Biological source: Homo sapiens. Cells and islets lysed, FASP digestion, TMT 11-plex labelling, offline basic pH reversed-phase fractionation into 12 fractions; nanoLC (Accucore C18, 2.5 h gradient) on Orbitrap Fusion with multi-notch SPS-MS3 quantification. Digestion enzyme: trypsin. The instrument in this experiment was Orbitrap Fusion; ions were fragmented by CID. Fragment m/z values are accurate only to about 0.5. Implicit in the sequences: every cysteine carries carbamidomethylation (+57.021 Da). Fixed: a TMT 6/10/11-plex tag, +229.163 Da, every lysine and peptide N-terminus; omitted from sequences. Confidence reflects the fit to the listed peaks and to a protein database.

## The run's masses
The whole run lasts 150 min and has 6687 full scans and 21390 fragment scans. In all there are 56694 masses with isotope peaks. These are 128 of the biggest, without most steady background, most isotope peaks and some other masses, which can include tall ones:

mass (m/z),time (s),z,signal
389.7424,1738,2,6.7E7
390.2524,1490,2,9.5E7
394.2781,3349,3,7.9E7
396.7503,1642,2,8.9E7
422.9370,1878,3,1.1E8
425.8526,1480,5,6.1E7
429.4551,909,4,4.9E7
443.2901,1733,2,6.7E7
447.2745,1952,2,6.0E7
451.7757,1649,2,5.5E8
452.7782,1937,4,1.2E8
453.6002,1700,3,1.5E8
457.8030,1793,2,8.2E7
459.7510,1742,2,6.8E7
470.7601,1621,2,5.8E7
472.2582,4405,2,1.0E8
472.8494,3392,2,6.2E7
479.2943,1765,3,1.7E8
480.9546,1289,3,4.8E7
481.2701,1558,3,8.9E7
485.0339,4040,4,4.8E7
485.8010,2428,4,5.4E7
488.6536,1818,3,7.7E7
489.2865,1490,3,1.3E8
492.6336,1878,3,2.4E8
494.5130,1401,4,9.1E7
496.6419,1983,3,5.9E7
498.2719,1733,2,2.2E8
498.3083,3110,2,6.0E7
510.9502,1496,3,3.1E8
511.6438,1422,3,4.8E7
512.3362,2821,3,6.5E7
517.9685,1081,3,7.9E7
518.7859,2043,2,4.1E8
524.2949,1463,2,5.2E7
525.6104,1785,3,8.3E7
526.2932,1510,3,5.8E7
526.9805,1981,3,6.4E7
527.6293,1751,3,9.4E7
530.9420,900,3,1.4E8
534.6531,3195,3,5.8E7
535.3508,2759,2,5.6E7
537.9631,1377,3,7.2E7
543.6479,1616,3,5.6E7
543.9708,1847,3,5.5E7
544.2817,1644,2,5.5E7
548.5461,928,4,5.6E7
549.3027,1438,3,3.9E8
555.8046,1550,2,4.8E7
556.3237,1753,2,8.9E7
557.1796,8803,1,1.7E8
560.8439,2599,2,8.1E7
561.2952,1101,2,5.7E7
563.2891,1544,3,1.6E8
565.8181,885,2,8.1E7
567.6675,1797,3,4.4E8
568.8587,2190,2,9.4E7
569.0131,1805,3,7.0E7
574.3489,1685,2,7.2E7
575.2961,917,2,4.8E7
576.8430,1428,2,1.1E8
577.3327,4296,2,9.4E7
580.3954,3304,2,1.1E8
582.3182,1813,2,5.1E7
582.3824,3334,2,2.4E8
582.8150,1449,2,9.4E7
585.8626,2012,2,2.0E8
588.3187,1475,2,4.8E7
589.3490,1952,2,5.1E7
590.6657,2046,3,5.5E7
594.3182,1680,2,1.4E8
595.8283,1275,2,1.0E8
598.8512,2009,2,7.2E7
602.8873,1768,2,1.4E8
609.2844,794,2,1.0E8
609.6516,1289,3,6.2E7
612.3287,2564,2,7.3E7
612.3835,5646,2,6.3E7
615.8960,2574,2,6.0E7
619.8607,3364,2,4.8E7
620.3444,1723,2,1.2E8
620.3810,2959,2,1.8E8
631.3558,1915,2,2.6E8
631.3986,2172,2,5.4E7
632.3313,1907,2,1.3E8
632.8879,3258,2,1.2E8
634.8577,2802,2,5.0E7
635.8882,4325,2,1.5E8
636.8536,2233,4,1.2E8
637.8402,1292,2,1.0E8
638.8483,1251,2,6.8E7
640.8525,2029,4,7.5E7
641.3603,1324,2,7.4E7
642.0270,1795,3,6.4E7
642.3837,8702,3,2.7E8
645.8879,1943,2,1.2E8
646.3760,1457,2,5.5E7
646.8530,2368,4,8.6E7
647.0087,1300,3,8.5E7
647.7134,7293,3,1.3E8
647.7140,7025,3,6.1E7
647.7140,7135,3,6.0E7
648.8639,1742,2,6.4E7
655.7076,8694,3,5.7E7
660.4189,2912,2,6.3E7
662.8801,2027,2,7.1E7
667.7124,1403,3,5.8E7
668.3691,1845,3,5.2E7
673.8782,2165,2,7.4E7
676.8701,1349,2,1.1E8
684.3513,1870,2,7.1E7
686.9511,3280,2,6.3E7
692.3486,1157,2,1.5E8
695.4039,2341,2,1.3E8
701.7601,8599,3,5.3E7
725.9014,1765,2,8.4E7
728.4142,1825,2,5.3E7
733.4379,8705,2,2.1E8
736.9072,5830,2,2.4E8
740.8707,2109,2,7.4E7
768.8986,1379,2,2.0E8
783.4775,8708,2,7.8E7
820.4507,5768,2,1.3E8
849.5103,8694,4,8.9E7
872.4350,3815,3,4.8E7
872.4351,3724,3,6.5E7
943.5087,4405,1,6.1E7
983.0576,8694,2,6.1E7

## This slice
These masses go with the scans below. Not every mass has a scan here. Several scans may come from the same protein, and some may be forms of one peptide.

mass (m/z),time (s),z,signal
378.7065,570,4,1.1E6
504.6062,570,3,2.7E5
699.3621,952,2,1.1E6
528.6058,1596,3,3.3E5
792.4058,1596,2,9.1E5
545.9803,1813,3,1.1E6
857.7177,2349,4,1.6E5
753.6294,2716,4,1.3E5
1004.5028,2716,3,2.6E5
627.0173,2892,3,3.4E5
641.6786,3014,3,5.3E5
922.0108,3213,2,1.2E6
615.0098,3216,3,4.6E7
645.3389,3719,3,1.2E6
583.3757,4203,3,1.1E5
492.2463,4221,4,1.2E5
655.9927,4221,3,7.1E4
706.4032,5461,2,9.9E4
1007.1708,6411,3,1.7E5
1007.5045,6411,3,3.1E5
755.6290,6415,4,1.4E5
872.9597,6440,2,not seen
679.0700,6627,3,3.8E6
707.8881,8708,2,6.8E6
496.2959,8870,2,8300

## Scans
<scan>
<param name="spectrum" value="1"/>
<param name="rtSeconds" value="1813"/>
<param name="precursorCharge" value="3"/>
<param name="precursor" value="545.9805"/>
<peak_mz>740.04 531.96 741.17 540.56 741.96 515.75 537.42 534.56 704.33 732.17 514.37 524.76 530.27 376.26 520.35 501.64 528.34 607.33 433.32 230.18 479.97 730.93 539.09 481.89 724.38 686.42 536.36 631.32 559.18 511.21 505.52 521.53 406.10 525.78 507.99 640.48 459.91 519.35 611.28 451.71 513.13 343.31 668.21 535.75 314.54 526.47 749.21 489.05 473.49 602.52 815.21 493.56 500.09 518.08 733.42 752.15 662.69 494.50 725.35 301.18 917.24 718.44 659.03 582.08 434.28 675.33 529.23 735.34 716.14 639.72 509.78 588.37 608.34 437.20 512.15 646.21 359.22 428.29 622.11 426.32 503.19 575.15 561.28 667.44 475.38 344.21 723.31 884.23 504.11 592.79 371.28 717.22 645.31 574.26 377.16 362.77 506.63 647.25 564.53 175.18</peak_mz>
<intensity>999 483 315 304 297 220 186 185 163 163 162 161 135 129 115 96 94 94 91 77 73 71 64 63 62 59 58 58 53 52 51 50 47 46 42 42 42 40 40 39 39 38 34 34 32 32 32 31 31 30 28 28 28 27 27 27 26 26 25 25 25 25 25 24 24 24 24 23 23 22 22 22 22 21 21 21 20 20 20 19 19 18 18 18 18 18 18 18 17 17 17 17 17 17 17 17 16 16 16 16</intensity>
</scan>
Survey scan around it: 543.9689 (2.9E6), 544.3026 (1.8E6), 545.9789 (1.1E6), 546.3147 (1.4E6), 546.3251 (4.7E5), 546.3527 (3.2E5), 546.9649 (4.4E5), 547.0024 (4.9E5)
Annotation: 515.75 = b6++, 376.26 = y1, 520.35 = y3, 607.33 = y4, 433.32 = y2, 521.53 = y3 M+1, 343.31 = b1, 434.28 = y2 M+1, 735.34 = y5, 608.34 = y4 M+1, 377.16 = y1 M+1
Assignment: LRELCQSSGK - 0.99

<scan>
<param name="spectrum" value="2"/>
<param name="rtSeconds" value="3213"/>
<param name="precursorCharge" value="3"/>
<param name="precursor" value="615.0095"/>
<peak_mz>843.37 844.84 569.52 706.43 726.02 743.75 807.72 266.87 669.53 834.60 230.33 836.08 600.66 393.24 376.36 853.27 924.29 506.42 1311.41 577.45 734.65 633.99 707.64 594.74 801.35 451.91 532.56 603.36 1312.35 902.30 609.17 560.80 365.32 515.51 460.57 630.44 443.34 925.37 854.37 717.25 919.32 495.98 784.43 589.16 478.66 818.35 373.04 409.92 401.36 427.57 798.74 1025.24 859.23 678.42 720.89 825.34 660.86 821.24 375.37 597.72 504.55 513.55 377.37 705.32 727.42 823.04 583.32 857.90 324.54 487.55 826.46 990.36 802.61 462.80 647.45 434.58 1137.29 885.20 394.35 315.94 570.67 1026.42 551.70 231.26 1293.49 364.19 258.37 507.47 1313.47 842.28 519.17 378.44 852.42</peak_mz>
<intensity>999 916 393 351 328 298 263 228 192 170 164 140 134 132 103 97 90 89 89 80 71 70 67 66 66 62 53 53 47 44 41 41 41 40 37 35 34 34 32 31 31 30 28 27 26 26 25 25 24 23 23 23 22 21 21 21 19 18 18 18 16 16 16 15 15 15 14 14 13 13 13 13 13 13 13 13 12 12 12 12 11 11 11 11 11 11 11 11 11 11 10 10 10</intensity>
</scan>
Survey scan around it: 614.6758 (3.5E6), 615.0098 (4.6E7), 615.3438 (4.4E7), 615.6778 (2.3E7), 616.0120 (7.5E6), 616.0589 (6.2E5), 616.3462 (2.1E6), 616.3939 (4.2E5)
Annotation: 569.52 = y8++, 706.43 = b4, 726.02 = y11++, 266.87 = y2++, 669.53 = y10++, 393.24 = b1, 376.36 = y1, 853.27 = b5, 924.29 = b6, 506.42 = b2, 1311.41 = b10, 577.45 = b3, 734.65 = b11++, 633.99 = y9++, 1312.35 = b10 M+1, 609.17 = prec-H2O+++, 365.32 = a1, 460.57 = y6++, 630.44 = y3-NH3, 925.37 = b6 M+1, 854.37 = b5 M+1, 495.98 = y7++, 818.35 = y5, 409.92 = y5++, 678.42 = a4, 377.37 = y1 M+1, 394.35 = b1 M+1, 507.47 = b2 M+1
Assignment: YLAEFATGNDRK - 0.99

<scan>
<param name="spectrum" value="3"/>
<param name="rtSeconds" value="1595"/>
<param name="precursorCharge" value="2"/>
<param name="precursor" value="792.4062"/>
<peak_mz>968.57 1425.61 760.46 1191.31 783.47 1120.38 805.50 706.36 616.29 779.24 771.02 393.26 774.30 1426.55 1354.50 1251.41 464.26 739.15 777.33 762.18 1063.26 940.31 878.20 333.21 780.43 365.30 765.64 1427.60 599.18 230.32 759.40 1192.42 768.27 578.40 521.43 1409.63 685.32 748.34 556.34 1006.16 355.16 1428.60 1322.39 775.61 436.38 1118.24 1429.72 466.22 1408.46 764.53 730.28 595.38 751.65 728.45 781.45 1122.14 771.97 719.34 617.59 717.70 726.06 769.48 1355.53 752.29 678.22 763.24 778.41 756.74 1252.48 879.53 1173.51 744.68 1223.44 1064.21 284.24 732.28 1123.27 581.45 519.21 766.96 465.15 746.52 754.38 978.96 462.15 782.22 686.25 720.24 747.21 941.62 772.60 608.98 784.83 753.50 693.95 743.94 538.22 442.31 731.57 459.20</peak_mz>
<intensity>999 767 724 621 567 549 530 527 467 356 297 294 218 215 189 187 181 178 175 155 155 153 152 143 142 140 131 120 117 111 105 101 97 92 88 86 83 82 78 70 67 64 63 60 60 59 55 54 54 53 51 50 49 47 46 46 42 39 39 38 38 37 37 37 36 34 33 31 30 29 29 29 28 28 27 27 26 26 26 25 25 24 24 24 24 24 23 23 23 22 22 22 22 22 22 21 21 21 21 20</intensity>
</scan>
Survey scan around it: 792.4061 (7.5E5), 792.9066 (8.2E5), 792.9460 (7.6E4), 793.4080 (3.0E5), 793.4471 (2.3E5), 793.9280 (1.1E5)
Annotation: 968.57 = b7, 1191.31 = y12, 783.47 = prec-H2O++, 1120.38 = y11, 805.50 = b6, 706.36 = b5, 616.29 = y6, 779.24 = y7, 393.26 = b1, 1251.41 = b10, 464.26 = b2, 762.18 = y7-NH3, 1063.26 = y10, 878.20 = y8, 333.21 = y3, 780.43 = y7 M+1, 365.30 = a1, 599.18 = y6-NH3, 1192.42 = y12 M+1, 578.40 = b4, 521.43 = b3, 1409.63 = b12, 436.38 = a2, 763.24 = y7-NH3 M+1, 1252.48 = b10 M+1, 1173.51 = y12-H2O, 1064.21 = y10 M+1, 519.21 = y5, 465.15 = b2 M+1, 462.15 = y4
Assignment: YAGGQVYPGEASR - 0.99

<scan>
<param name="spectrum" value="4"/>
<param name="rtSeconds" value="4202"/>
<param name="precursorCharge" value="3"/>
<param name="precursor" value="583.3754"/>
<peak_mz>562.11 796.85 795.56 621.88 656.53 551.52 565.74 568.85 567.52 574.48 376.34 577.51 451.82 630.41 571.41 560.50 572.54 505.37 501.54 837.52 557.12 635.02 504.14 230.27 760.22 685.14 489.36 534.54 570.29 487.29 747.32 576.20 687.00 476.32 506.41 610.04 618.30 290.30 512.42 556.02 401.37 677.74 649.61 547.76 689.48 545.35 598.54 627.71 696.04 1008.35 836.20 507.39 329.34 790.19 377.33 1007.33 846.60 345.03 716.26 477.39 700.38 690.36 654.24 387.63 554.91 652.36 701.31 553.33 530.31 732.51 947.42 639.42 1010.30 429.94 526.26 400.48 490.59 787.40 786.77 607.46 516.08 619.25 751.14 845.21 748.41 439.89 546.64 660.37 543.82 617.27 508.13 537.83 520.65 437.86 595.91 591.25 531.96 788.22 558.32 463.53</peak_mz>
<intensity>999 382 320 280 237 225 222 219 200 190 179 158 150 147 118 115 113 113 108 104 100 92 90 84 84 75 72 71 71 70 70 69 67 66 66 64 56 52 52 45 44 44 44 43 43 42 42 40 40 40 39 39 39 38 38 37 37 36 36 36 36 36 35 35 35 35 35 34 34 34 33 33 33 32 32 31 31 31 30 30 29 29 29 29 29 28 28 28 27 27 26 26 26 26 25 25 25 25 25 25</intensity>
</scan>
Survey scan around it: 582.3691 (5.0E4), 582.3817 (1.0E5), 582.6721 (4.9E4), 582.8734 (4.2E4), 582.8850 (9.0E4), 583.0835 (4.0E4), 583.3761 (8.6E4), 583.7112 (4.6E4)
Annotation: 565.74 = b6++, 376.34 = y1, 577.51 = prec-H2O+++, 451.82 = b4++, 630.41 = b7++, 501.54 = b5++, 557.12 = b6-H2O++, 489.36 = y2, 377.33 = y1 M+1, 846.60 = y5
Assignment: TKLTVEELK - 0.99

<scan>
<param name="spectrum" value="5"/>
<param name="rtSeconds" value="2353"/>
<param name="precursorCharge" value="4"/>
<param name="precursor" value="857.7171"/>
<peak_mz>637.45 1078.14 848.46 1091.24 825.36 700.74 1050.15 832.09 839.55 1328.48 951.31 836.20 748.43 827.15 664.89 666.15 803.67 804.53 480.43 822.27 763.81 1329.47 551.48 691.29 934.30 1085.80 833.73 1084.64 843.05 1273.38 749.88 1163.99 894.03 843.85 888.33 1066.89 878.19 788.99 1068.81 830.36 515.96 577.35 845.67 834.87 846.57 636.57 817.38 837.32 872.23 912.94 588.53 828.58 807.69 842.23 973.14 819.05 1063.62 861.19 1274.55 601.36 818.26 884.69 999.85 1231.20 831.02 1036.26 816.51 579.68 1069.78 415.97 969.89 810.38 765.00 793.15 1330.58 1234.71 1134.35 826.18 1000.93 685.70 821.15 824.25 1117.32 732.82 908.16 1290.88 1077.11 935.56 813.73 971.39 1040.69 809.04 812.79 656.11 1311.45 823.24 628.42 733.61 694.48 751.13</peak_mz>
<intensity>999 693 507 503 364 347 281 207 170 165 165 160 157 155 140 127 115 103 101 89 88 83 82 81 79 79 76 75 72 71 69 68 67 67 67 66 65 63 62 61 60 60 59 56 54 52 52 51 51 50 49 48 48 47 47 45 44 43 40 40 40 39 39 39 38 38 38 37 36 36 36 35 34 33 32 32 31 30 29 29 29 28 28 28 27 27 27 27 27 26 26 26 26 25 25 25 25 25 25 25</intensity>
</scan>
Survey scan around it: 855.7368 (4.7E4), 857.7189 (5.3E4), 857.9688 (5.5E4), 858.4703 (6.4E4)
Annotation: 637.45 = b9++, 1078.14 = y18++, 700.74 = b15+++, 832.09 = b19+++, 1328.48 = y12, 951.31 = y15++ or b23+++, 748.43 = y6, 664.89 = y12++, 666.15 = b10++, 480.43 = b5++, 763.81 = b12++, 1329.47 = y12 M+1, 551.48 = b7++, 691.29 = y5, 934.30 = y8, 577.35 = y4
Assignment: GGKEEAAGDGPVSEKPPAESVGNGGSK - 0.99

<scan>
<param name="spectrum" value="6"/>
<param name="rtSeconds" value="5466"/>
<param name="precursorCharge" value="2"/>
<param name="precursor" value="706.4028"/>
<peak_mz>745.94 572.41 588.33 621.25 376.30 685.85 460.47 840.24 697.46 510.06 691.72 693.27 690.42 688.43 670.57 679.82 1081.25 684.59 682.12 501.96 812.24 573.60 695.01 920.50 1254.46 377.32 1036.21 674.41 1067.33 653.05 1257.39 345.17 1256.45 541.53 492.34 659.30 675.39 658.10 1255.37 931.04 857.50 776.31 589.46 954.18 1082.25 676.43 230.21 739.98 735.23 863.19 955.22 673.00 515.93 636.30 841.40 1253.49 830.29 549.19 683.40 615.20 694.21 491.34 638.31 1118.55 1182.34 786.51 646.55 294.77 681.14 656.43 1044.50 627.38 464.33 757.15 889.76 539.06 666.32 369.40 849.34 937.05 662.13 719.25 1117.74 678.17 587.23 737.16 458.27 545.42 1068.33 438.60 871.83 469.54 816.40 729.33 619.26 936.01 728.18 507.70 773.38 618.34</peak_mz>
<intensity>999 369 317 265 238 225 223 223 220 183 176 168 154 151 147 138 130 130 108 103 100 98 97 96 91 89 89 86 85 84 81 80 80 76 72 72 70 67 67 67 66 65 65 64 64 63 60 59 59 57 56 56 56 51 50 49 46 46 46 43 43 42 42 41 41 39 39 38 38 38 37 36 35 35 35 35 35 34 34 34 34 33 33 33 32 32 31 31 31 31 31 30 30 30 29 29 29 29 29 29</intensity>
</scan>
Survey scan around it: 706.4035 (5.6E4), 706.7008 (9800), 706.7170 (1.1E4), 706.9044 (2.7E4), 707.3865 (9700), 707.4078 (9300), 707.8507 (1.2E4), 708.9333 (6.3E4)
Annotation: 572.41 = y3, 376.30 = y1, 840.24 = b6, 697.46 = prec-H2O++, 693.27 = b5, 573.60 = y3 M+1, 920.50 = y7, 1067.33 = y8, 345.17 = b1, 492.34 = b2, 636.30 = b4, 841.40 = b6 M+1, 549.19 = b3, 694.21 = b5 M+1, 464.33 = a2, 458.27 = y2-NH3, 1068.33 = y8 M+1, 618.34 = b4-H2O
Assignment: DFGSGFPVK - 0.99

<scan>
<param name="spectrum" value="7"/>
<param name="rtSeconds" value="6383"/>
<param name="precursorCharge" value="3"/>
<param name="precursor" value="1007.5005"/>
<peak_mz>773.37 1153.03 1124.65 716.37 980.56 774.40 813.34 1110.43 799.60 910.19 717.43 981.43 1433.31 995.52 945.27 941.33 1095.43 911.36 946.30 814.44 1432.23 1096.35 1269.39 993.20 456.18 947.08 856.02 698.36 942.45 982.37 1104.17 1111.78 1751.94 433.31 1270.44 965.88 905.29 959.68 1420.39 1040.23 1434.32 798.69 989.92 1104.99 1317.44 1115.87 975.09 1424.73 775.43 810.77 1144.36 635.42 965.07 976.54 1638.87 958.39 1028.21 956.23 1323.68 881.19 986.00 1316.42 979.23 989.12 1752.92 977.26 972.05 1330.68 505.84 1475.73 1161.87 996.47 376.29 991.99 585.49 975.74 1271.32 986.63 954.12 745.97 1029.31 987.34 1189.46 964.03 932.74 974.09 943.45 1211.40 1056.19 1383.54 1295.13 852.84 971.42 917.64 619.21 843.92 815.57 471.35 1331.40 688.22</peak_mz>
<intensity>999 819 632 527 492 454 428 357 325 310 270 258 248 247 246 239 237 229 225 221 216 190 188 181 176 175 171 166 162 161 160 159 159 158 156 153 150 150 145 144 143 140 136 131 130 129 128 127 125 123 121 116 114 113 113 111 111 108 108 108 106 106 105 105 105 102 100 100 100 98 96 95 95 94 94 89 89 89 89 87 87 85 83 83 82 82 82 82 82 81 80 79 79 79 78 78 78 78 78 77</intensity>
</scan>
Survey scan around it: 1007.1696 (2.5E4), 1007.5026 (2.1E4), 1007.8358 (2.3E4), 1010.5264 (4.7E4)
Annotation: 773.37 = y5, 1153.03 = b18++, 1124.65 = b17++, 716.37 = y4, 774.40 = y5 M+1, 813.34 = b5, 717.43 = y4 M+1, 981.43 = y7, 814.44 = b5 M+1, 1269.39 = y9, 698.36 = b4, 982.37 = y7 M+1, 433.31 = y2, 1270.44 = y9 M+1, 1040.23 = y16++, 1317.44 = b9, 810.77 = b12-H2O++, 635.42 = y9++, 1475.73 = b11, 1161.87 = y18++, 376.29 = y1, 1189.46 = b8, 852.84 = y13++, 619.21 = y3, 471.35 = b2
Assignment: IQNLDQ(deam)SCQGTYICQAHGPWGK - 0.65 or IQN(deam)LDQSCQGTYICQAHGPWGK - 0.30

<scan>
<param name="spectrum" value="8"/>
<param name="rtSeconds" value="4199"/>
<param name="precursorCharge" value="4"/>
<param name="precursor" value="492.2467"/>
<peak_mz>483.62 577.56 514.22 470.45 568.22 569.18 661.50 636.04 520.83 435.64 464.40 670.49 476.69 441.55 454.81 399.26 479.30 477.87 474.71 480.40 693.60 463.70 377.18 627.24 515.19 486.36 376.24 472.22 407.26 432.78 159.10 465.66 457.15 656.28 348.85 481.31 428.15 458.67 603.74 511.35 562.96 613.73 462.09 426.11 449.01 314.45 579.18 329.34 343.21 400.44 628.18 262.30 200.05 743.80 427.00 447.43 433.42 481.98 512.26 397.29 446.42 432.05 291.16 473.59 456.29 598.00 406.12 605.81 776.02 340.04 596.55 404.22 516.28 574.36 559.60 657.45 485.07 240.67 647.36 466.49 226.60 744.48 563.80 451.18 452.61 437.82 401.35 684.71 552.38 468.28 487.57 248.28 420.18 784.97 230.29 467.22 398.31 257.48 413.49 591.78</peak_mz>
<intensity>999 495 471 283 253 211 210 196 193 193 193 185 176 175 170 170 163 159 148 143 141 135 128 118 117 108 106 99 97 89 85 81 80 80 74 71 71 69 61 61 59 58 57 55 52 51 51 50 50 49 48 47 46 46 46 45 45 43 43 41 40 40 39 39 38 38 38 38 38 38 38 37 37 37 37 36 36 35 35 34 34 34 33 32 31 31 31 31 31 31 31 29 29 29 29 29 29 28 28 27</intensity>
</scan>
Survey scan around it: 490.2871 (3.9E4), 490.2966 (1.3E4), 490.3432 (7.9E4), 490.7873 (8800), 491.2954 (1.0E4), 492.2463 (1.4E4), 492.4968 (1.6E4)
Annotation: 577.56 = b8++, 514.22 = y4, 661.50 = b9-H2O++, 636.04 = y10++, 464.40 = y7++, 670.49 = b9++, 399.26 = y3, 693.60 = y11++, 463.70 = b6++, 627.24 = y5, 515.19 = y4 M+1, 407.26 = y6++, 159.10 = imm. W, 343.21 = b1, 400.44 = y3 M+1, 628.18 = y5 M+1
Assignment: LHTDDDLNWLDHSR - 0.99

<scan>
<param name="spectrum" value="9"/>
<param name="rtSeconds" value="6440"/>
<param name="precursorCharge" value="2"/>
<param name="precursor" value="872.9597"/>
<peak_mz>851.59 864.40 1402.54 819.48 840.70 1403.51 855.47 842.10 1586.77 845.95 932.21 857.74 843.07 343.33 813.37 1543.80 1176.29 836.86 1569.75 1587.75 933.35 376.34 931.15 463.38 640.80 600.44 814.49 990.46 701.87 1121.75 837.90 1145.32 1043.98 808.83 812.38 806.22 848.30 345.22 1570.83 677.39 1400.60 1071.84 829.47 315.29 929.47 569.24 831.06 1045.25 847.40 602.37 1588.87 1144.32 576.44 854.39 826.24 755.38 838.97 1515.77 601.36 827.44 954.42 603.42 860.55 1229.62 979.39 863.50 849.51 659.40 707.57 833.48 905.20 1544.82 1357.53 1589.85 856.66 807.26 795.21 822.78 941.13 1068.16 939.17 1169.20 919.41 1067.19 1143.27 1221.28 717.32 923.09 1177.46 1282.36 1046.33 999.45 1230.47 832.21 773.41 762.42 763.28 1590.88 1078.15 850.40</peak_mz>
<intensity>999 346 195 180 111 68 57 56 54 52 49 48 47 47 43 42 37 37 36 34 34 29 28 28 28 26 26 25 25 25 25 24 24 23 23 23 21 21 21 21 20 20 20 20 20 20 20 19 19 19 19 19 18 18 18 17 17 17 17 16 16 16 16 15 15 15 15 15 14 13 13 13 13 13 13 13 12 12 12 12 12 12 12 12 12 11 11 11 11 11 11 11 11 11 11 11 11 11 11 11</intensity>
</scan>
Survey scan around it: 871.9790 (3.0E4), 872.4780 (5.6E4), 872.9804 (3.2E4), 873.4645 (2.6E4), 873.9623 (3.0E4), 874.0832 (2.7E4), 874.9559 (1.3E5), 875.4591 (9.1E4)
Annotation: 1402.54 = y12, 1403.51 = y12 M+1, 343.33 = b1, 1176.29 = y10, 990.46 = y8, 701.87 = y12++, 806.22 = y6, 807.26 = y6 M+1, 1177.46 = y10 M+1
Assignment: LPEGEALQCLTER - 0.95

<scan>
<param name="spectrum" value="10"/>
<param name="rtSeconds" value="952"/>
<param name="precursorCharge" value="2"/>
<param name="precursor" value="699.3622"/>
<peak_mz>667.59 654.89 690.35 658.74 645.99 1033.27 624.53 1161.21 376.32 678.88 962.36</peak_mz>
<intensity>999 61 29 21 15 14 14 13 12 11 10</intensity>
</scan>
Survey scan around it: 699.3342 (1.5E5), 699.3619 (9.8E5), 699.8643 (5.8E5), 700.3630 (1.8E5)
Annotation: 690.35 = prec-H2O++, 376.32 = y1
Assignment: M(ox)EQCVEK - 0.60

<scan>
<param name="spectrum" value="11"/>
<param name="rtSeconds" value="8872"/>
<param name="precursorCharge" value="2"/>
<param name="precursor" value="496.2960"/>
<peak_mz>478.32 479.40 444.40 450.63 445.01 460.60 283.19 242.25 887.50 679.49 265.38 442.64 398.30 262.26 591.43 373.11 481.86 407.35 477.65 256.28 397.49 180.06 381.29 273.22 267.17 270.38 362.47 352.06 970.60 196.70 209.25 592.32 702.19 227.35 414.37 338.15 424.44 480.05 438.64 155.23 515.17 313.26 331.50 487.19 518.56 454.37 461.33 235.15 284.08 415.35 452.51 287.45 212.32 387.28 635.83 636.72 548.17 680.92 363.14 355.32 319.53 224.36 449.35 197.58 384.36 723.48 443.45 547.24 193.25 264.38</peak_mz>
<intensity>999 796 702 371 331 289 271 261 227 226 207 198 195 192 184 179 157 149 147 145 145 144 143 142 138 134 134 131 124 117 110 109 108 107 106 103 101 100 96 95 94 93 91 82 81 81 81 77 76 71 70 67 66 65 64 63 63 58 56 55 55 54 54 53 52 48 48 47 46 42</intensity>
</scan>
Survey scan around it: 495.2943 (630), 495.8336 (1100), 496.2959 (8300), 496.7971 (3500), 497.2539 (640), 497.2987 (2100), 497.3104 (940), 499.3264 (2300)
Annotation: none made
Assignment: none found

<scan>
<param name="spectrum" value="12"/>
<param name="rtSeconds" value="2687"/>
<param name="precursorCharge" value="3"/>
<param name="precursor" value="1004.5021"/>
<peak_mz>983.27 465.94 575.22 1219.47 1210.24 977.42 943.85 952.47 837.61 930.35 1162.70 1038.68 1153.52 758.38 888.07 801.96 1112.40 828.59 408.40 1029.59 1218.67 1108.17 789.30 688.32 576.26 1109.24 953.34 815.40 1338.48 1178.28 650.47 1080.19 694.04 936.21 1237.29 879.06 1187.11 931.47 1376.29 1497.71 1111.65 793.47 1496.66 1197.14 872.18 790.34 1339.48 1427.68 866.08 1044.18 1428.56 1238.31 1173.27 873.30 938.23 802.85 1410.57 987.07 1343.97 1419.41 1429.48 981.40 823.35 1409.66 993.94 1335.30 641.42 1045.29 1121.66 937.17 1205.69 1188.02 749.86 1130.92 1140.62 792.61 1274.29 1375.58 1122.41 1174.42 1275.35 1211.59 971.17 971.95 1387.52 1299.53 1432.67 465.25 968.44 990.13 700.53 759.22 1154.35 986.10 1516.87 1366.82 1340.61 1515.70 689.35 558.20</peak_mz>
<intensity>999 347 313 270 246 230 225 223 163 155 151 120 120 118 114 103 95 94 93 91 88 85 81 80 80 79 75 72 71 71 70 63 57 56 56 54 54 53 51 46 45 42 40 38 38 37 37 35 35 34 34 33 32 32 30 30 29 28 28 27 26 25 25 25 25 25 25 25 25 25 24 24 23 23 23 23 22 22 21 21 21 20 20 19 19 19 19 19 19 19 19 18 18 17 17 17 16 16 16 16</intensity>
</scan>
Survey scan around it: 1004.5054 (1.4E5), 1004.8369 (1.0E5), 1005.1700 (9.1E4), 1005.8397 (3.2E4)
Annotation: 465.94 = b4++, 575.22 = y5, 1219.47 = y11-H2O or b19++, 1210.24 = b19-H2O++, 943.85 = b14-NH3++ or b14-H2O++, 952.47 = b14++, 837.61 = b12++, 930.35 = b4, 1162.70 = b18++, 1038.68 = b16++, 1153.52 = b7-H2O or b18-H2O++, 758.38 = b10++, 888.07 = b13++, 801.96 = b11++, 1112.40 = b17++, 828.59 = b12-H2O++, 408.40 = b3++, 1029.59 = b16-H2O++, 789.30 = y7, 688.32 = y6, 576.26 = y5 M+1, 815.40 = b3, 1338.48 = y12, 931.47 = b4 M+1, 1497.71 = b10-H2O, 1496.66 = y14, 790.34 = y7 M+1, 1339.48 = y12 M+1, 1409.66 = y13, 1375.58 = b22++, 1516.87 = b10 M+1, 1515.70 = b10, 689.35 = y6 M+1
Assignment: IKDDGPSQSESATETAM(ox)TLPSESR - 0.99

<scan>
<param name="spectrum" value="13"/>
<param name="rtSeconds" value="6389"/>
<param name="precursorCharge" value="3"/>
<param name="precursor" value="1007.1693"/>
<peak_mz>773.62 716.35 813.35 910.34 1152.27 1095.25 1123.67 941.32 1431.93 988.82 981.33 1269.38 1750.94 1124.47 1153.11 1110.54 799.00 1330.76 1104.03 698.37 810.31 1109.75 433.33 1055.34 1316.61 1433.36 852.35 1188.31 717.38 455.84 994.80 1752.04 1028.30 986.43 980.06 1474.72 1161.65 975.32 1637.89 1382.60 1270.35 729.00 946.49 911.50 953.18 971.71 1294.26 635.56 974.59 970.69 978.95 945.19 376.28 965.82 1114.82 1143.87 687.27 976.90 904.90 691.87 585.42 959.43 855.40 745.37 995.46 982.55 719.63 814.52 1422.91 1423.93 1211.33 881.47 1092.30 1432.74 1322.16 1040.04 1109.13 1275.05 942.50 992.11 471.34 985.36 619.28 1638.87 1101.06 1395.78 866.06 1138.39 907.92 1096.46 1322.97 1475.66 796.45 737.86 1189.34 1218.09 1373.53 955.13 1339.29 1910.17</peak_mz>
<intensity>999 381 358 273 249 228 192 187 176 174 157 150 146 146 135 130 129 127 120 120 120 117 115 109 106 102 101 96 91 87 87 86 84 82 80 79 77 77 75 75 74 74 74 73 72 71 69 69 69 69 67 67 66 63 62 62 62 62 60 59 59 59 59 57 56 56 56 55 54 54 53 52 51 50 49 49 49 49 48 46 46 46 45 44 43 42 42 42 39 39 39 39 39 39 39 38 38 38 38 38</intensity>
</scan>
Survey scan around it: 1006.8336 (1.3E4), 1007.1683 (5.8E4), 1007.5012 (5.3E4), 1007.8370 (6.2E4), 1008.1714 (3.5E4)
Annotation: 773.62 = y11++ or y5, 716.35 = y4, 813.35 = b5, 910.34 = y6, 1152.27 = b18++ or y18-H2O++, 941.32 = b6, 981.33 = y7, 1269.38 = y9, 1750.94 = b13, 1104.03 = y17++, 698.37 = b4, 810.31 = b12-H2O++, 1109.75 = y8, 433.33 = y2, 1055.34 = b16++, 1316.61 = b9, 852.35 = y13++, 1188.31 = b8, 717.38 = y4 M+1, 455.84 = y6++, 1752.04 = b13 M+1, 1028.30 = b7, 1474.72 = b11, 1161.65 = y18++, 1637.89 = b12, 1382.60 = y10, 1270.35 = y9 M+1, 911.50 = y6 M+1, 1294.26 = b20++, 376.28 = y1, 691.87 = y10++, 585.42 = b3, 814.52 = b5 M+1, 1040.04 = y16++, 1275.05 = y20++, 942.50 = b6 M+1, 619.28 = y3, 1638.87 = b12 M+1, 1475.66 = b11 M+1, 796.45 = b5-NH3, 737.86 = b11++, 1189.34 = b8 M+1, 1218.09 = y19++, 1373.53 = b10, 1339.29 = y21++
Assignment: IQNLDQSCQGTYICQAHGPWGK - 0.99

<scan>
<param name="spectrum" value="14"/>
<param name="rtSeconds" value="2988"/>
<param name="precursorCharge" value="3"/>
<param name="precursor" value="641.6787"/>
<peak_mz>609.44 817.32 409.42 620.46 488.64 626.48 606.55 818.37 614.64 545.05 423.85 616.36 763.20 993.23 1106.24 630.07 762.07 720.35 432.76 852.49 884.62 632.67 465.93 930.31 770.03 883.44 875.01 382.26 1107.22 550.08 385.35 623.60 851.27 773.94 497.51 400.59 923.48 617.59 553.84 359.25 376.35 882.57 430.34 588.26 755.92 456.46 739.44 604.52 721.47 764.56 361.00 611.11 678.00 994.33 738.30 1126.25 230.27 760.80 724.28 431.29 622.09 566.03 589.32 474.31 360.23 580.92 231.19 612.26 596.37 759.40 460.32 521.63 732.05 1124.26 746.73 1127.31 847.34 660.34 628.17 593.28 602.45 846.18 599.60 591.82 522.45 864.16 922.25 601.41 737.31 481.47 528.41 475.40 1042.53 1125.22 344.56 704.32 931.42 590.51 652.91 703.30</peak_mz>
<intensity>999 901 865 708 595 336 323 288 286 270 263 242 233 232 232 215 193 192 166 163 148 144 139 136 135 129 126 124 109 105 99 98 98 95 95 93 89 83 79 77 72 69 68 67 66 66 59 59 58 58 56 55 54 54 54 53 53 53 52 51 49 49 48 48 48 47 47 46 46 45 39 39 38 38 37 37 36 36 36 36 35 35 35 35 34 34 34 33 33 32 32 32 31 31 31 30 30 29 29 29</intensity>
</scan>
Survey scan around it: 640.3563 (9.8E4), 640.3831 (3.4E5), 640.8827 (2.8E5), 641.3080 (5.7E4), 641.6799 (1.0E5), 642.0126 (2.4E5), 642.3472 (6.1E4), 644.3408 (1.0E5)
Annotation: 817.32 = y7, 409.42 = y7++, 488.64 = b7-H2O++ or b7-NH3++, 545.05 = b3, 616.36 = b4, 763.20 = b5, 993.23 = b7, 1106.24 = b8, 720.35 = y6, 432.76 = b6++, 465.93 = y8++, 930.31 = y8, 770.03 = b12++, 875.01 = b14++, 1107.22 = b8 M+1, 497.51 = b7++, 721.47 = y6 M+1, 994.33 = b7 M+1, 864.16 = b6, 931.42 = y8 M+1
Assignment: SDIAM(ox)TELPPTHPIR - 0.99

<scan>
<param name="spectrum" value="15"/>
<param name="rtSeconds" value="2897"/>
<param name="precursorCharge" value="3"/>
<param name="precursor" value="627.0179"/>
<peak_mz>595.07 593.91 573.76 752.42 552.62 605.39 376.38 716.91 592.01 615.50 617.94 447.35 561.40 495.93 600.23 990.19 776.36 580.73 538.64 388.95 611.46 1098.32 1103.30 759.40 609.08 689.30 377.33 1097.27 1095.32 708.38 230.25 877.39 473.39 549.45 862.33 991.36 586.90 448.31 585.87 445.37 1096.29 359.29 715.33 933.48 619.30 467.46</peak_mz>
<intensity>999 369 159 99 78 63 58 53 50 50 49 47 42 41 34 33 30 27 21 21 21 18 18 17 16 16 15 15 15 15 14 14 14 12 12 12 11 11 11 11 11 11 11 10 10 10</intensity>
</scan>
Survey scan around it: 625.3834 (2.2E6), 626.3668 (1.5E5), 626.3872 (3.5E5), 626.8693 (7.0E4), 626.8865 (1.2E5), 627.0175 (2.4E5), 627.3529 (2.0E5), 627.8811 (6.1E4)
Annotation: 573.76 = y9-H2O++, 752.42 = b13++, 552.62 = b9++, 376.38 = y1, 716.91 = b12++, 447.35 = y2, 561.40 = y3, 495.93 = b8++, 776.36 = y5, 388.95 = y5++, 377.33 = y1 M+1, 448.31 = y2 M+1
Assignment: VLGESM(ox)AGISQNAK - 0.99

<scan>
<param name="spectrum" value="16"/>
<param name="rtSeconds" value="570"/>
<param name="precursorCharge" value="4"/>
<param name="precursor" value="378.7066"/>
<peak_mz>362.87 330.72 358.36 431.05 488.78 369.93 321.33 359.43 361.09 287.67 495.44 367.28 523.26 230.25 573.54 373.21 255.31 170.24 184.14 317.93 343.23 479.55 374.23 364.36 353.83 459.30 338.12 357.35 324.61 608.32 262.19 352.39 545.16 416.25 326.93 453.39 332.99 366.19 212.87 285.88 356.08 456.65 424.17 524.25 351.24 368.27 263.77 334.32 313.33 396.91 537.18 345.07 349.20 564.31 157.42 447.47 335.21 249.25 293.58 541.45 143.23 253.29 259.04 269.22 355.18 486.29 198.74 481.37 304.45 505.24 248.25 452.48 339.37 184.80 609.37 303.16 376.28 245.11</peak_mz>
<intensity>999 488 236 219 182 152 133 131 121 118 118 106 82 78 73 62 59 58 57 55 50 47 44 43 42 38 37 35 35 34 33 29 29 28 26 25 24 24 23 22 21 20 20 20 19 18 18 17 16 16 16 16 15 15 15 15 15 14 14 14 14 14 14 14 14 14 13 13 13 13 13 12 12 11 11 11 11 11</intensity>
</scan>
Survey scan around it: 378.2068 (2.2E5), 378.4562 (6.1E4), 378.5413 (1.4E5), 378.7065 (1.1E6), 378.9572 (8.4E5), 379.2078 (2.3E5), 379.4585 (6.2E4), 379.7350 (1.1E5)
Annotation: 330.72 = b7+++, 358.36 = y1-H2O, 431.05 = b6++, 287.67 = b6+++, 495.44 = b7++, 367.28 = b1, 523.26 = y2, 573.54 = y8++, 608.32 = b4, 524.25 = y2 M+1, 368.27 = b1 M+1, 609.37 = b4 M+1
Assignment: HGLAHDEM(ox)K - 0.99

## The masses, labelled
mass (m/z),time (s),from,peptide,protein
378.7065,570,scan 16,HGLAHDEM(ox)K,THRAP3
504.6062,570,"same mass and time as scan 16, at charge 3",HGLAHDEM(ox)K,THRAP3
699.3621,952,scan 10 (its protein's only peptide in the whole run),M(ox)EQCVEK (uncertain),"RAB27B, if the peptide is right (rests on one peptide)"
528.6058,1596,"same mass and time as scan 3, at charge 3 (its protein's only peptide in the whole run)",YAGGQVYPGEASR,PRDX4 (rests on one peptide)
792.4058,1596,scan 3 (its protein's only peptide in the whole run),YAGGQVYPGEASR,PRDX4 (rests on one peptide)
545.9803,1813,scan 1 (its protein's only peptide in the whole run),LRELCQSSGK,FBXO21 (rests on one peptide)
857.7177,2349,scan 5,GGKEEAAGDGPVSEKPPAESVGNGGSK,OTUD7B
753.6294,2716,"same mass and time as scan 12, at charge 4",IKDDGPSQSESATETAM(ox)TLPSESR,LRRC40
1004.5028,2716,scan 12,IKDDGPSQSESATETAM(ox)TLPSESR,LRRC40
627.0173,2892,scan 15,VLGESM(ox)AGISQNAK,TLN2
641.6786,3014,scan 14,SDIAM(ox)TELPPTHPIR,YWHAE
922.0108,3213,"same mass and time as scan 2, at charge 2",YLAEFATGNDRK,YWHAE
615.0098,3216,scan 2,YLAEFATGNDRK,YWHAE
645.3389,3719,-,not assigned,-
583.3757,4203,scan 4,TKLTVEELK,KDM5A
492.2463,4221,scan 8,LHTDDDLNWLDHSR,TLN2
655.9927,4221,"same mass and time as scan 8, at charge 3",LHTDDDLNWLDHSR,TLN2
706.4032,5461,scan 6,DFGSGFPVK,KDM5A
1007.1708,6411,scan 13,IQNLDQSCQGTYICQAHGPWGK,HSPG2
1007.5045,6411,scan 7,IQNLDQ(deam)SCQGTYICQAHGPWGK (site uncertain),HSPG2
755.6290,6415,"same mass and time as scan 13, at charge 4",IQNLDQSCQGTYICQAHGPWGK,HSPG2
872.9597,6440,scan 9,LPEGEALQCLTER,KDM5A (or a close relative)
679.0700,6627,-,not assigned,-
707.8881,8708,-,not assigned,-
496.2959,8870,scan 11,not assigned,-

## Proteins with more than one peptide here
- Scans 2 and 14: 2 peptides of 14-3-3 protein epsilon (YWHAE, P62258). These scans cover residues 131-142 and 156-170 of its 255 residues.
- Scans 4, 6 and 9: 3 peptides of Lysine-specific demethylase 5A (KDM5A, P29375). These scans cover residues 417-425, 819-827 and 1240-1252 of its 1690 residues. 1 of the peptides could also come from a close relative.
- Scans 8 and 15: 2 peptides of Talin-2 (TLN2, Q9Y4G6). These scans cover residues 167-180 and 1404-1417 of its 2542 residues.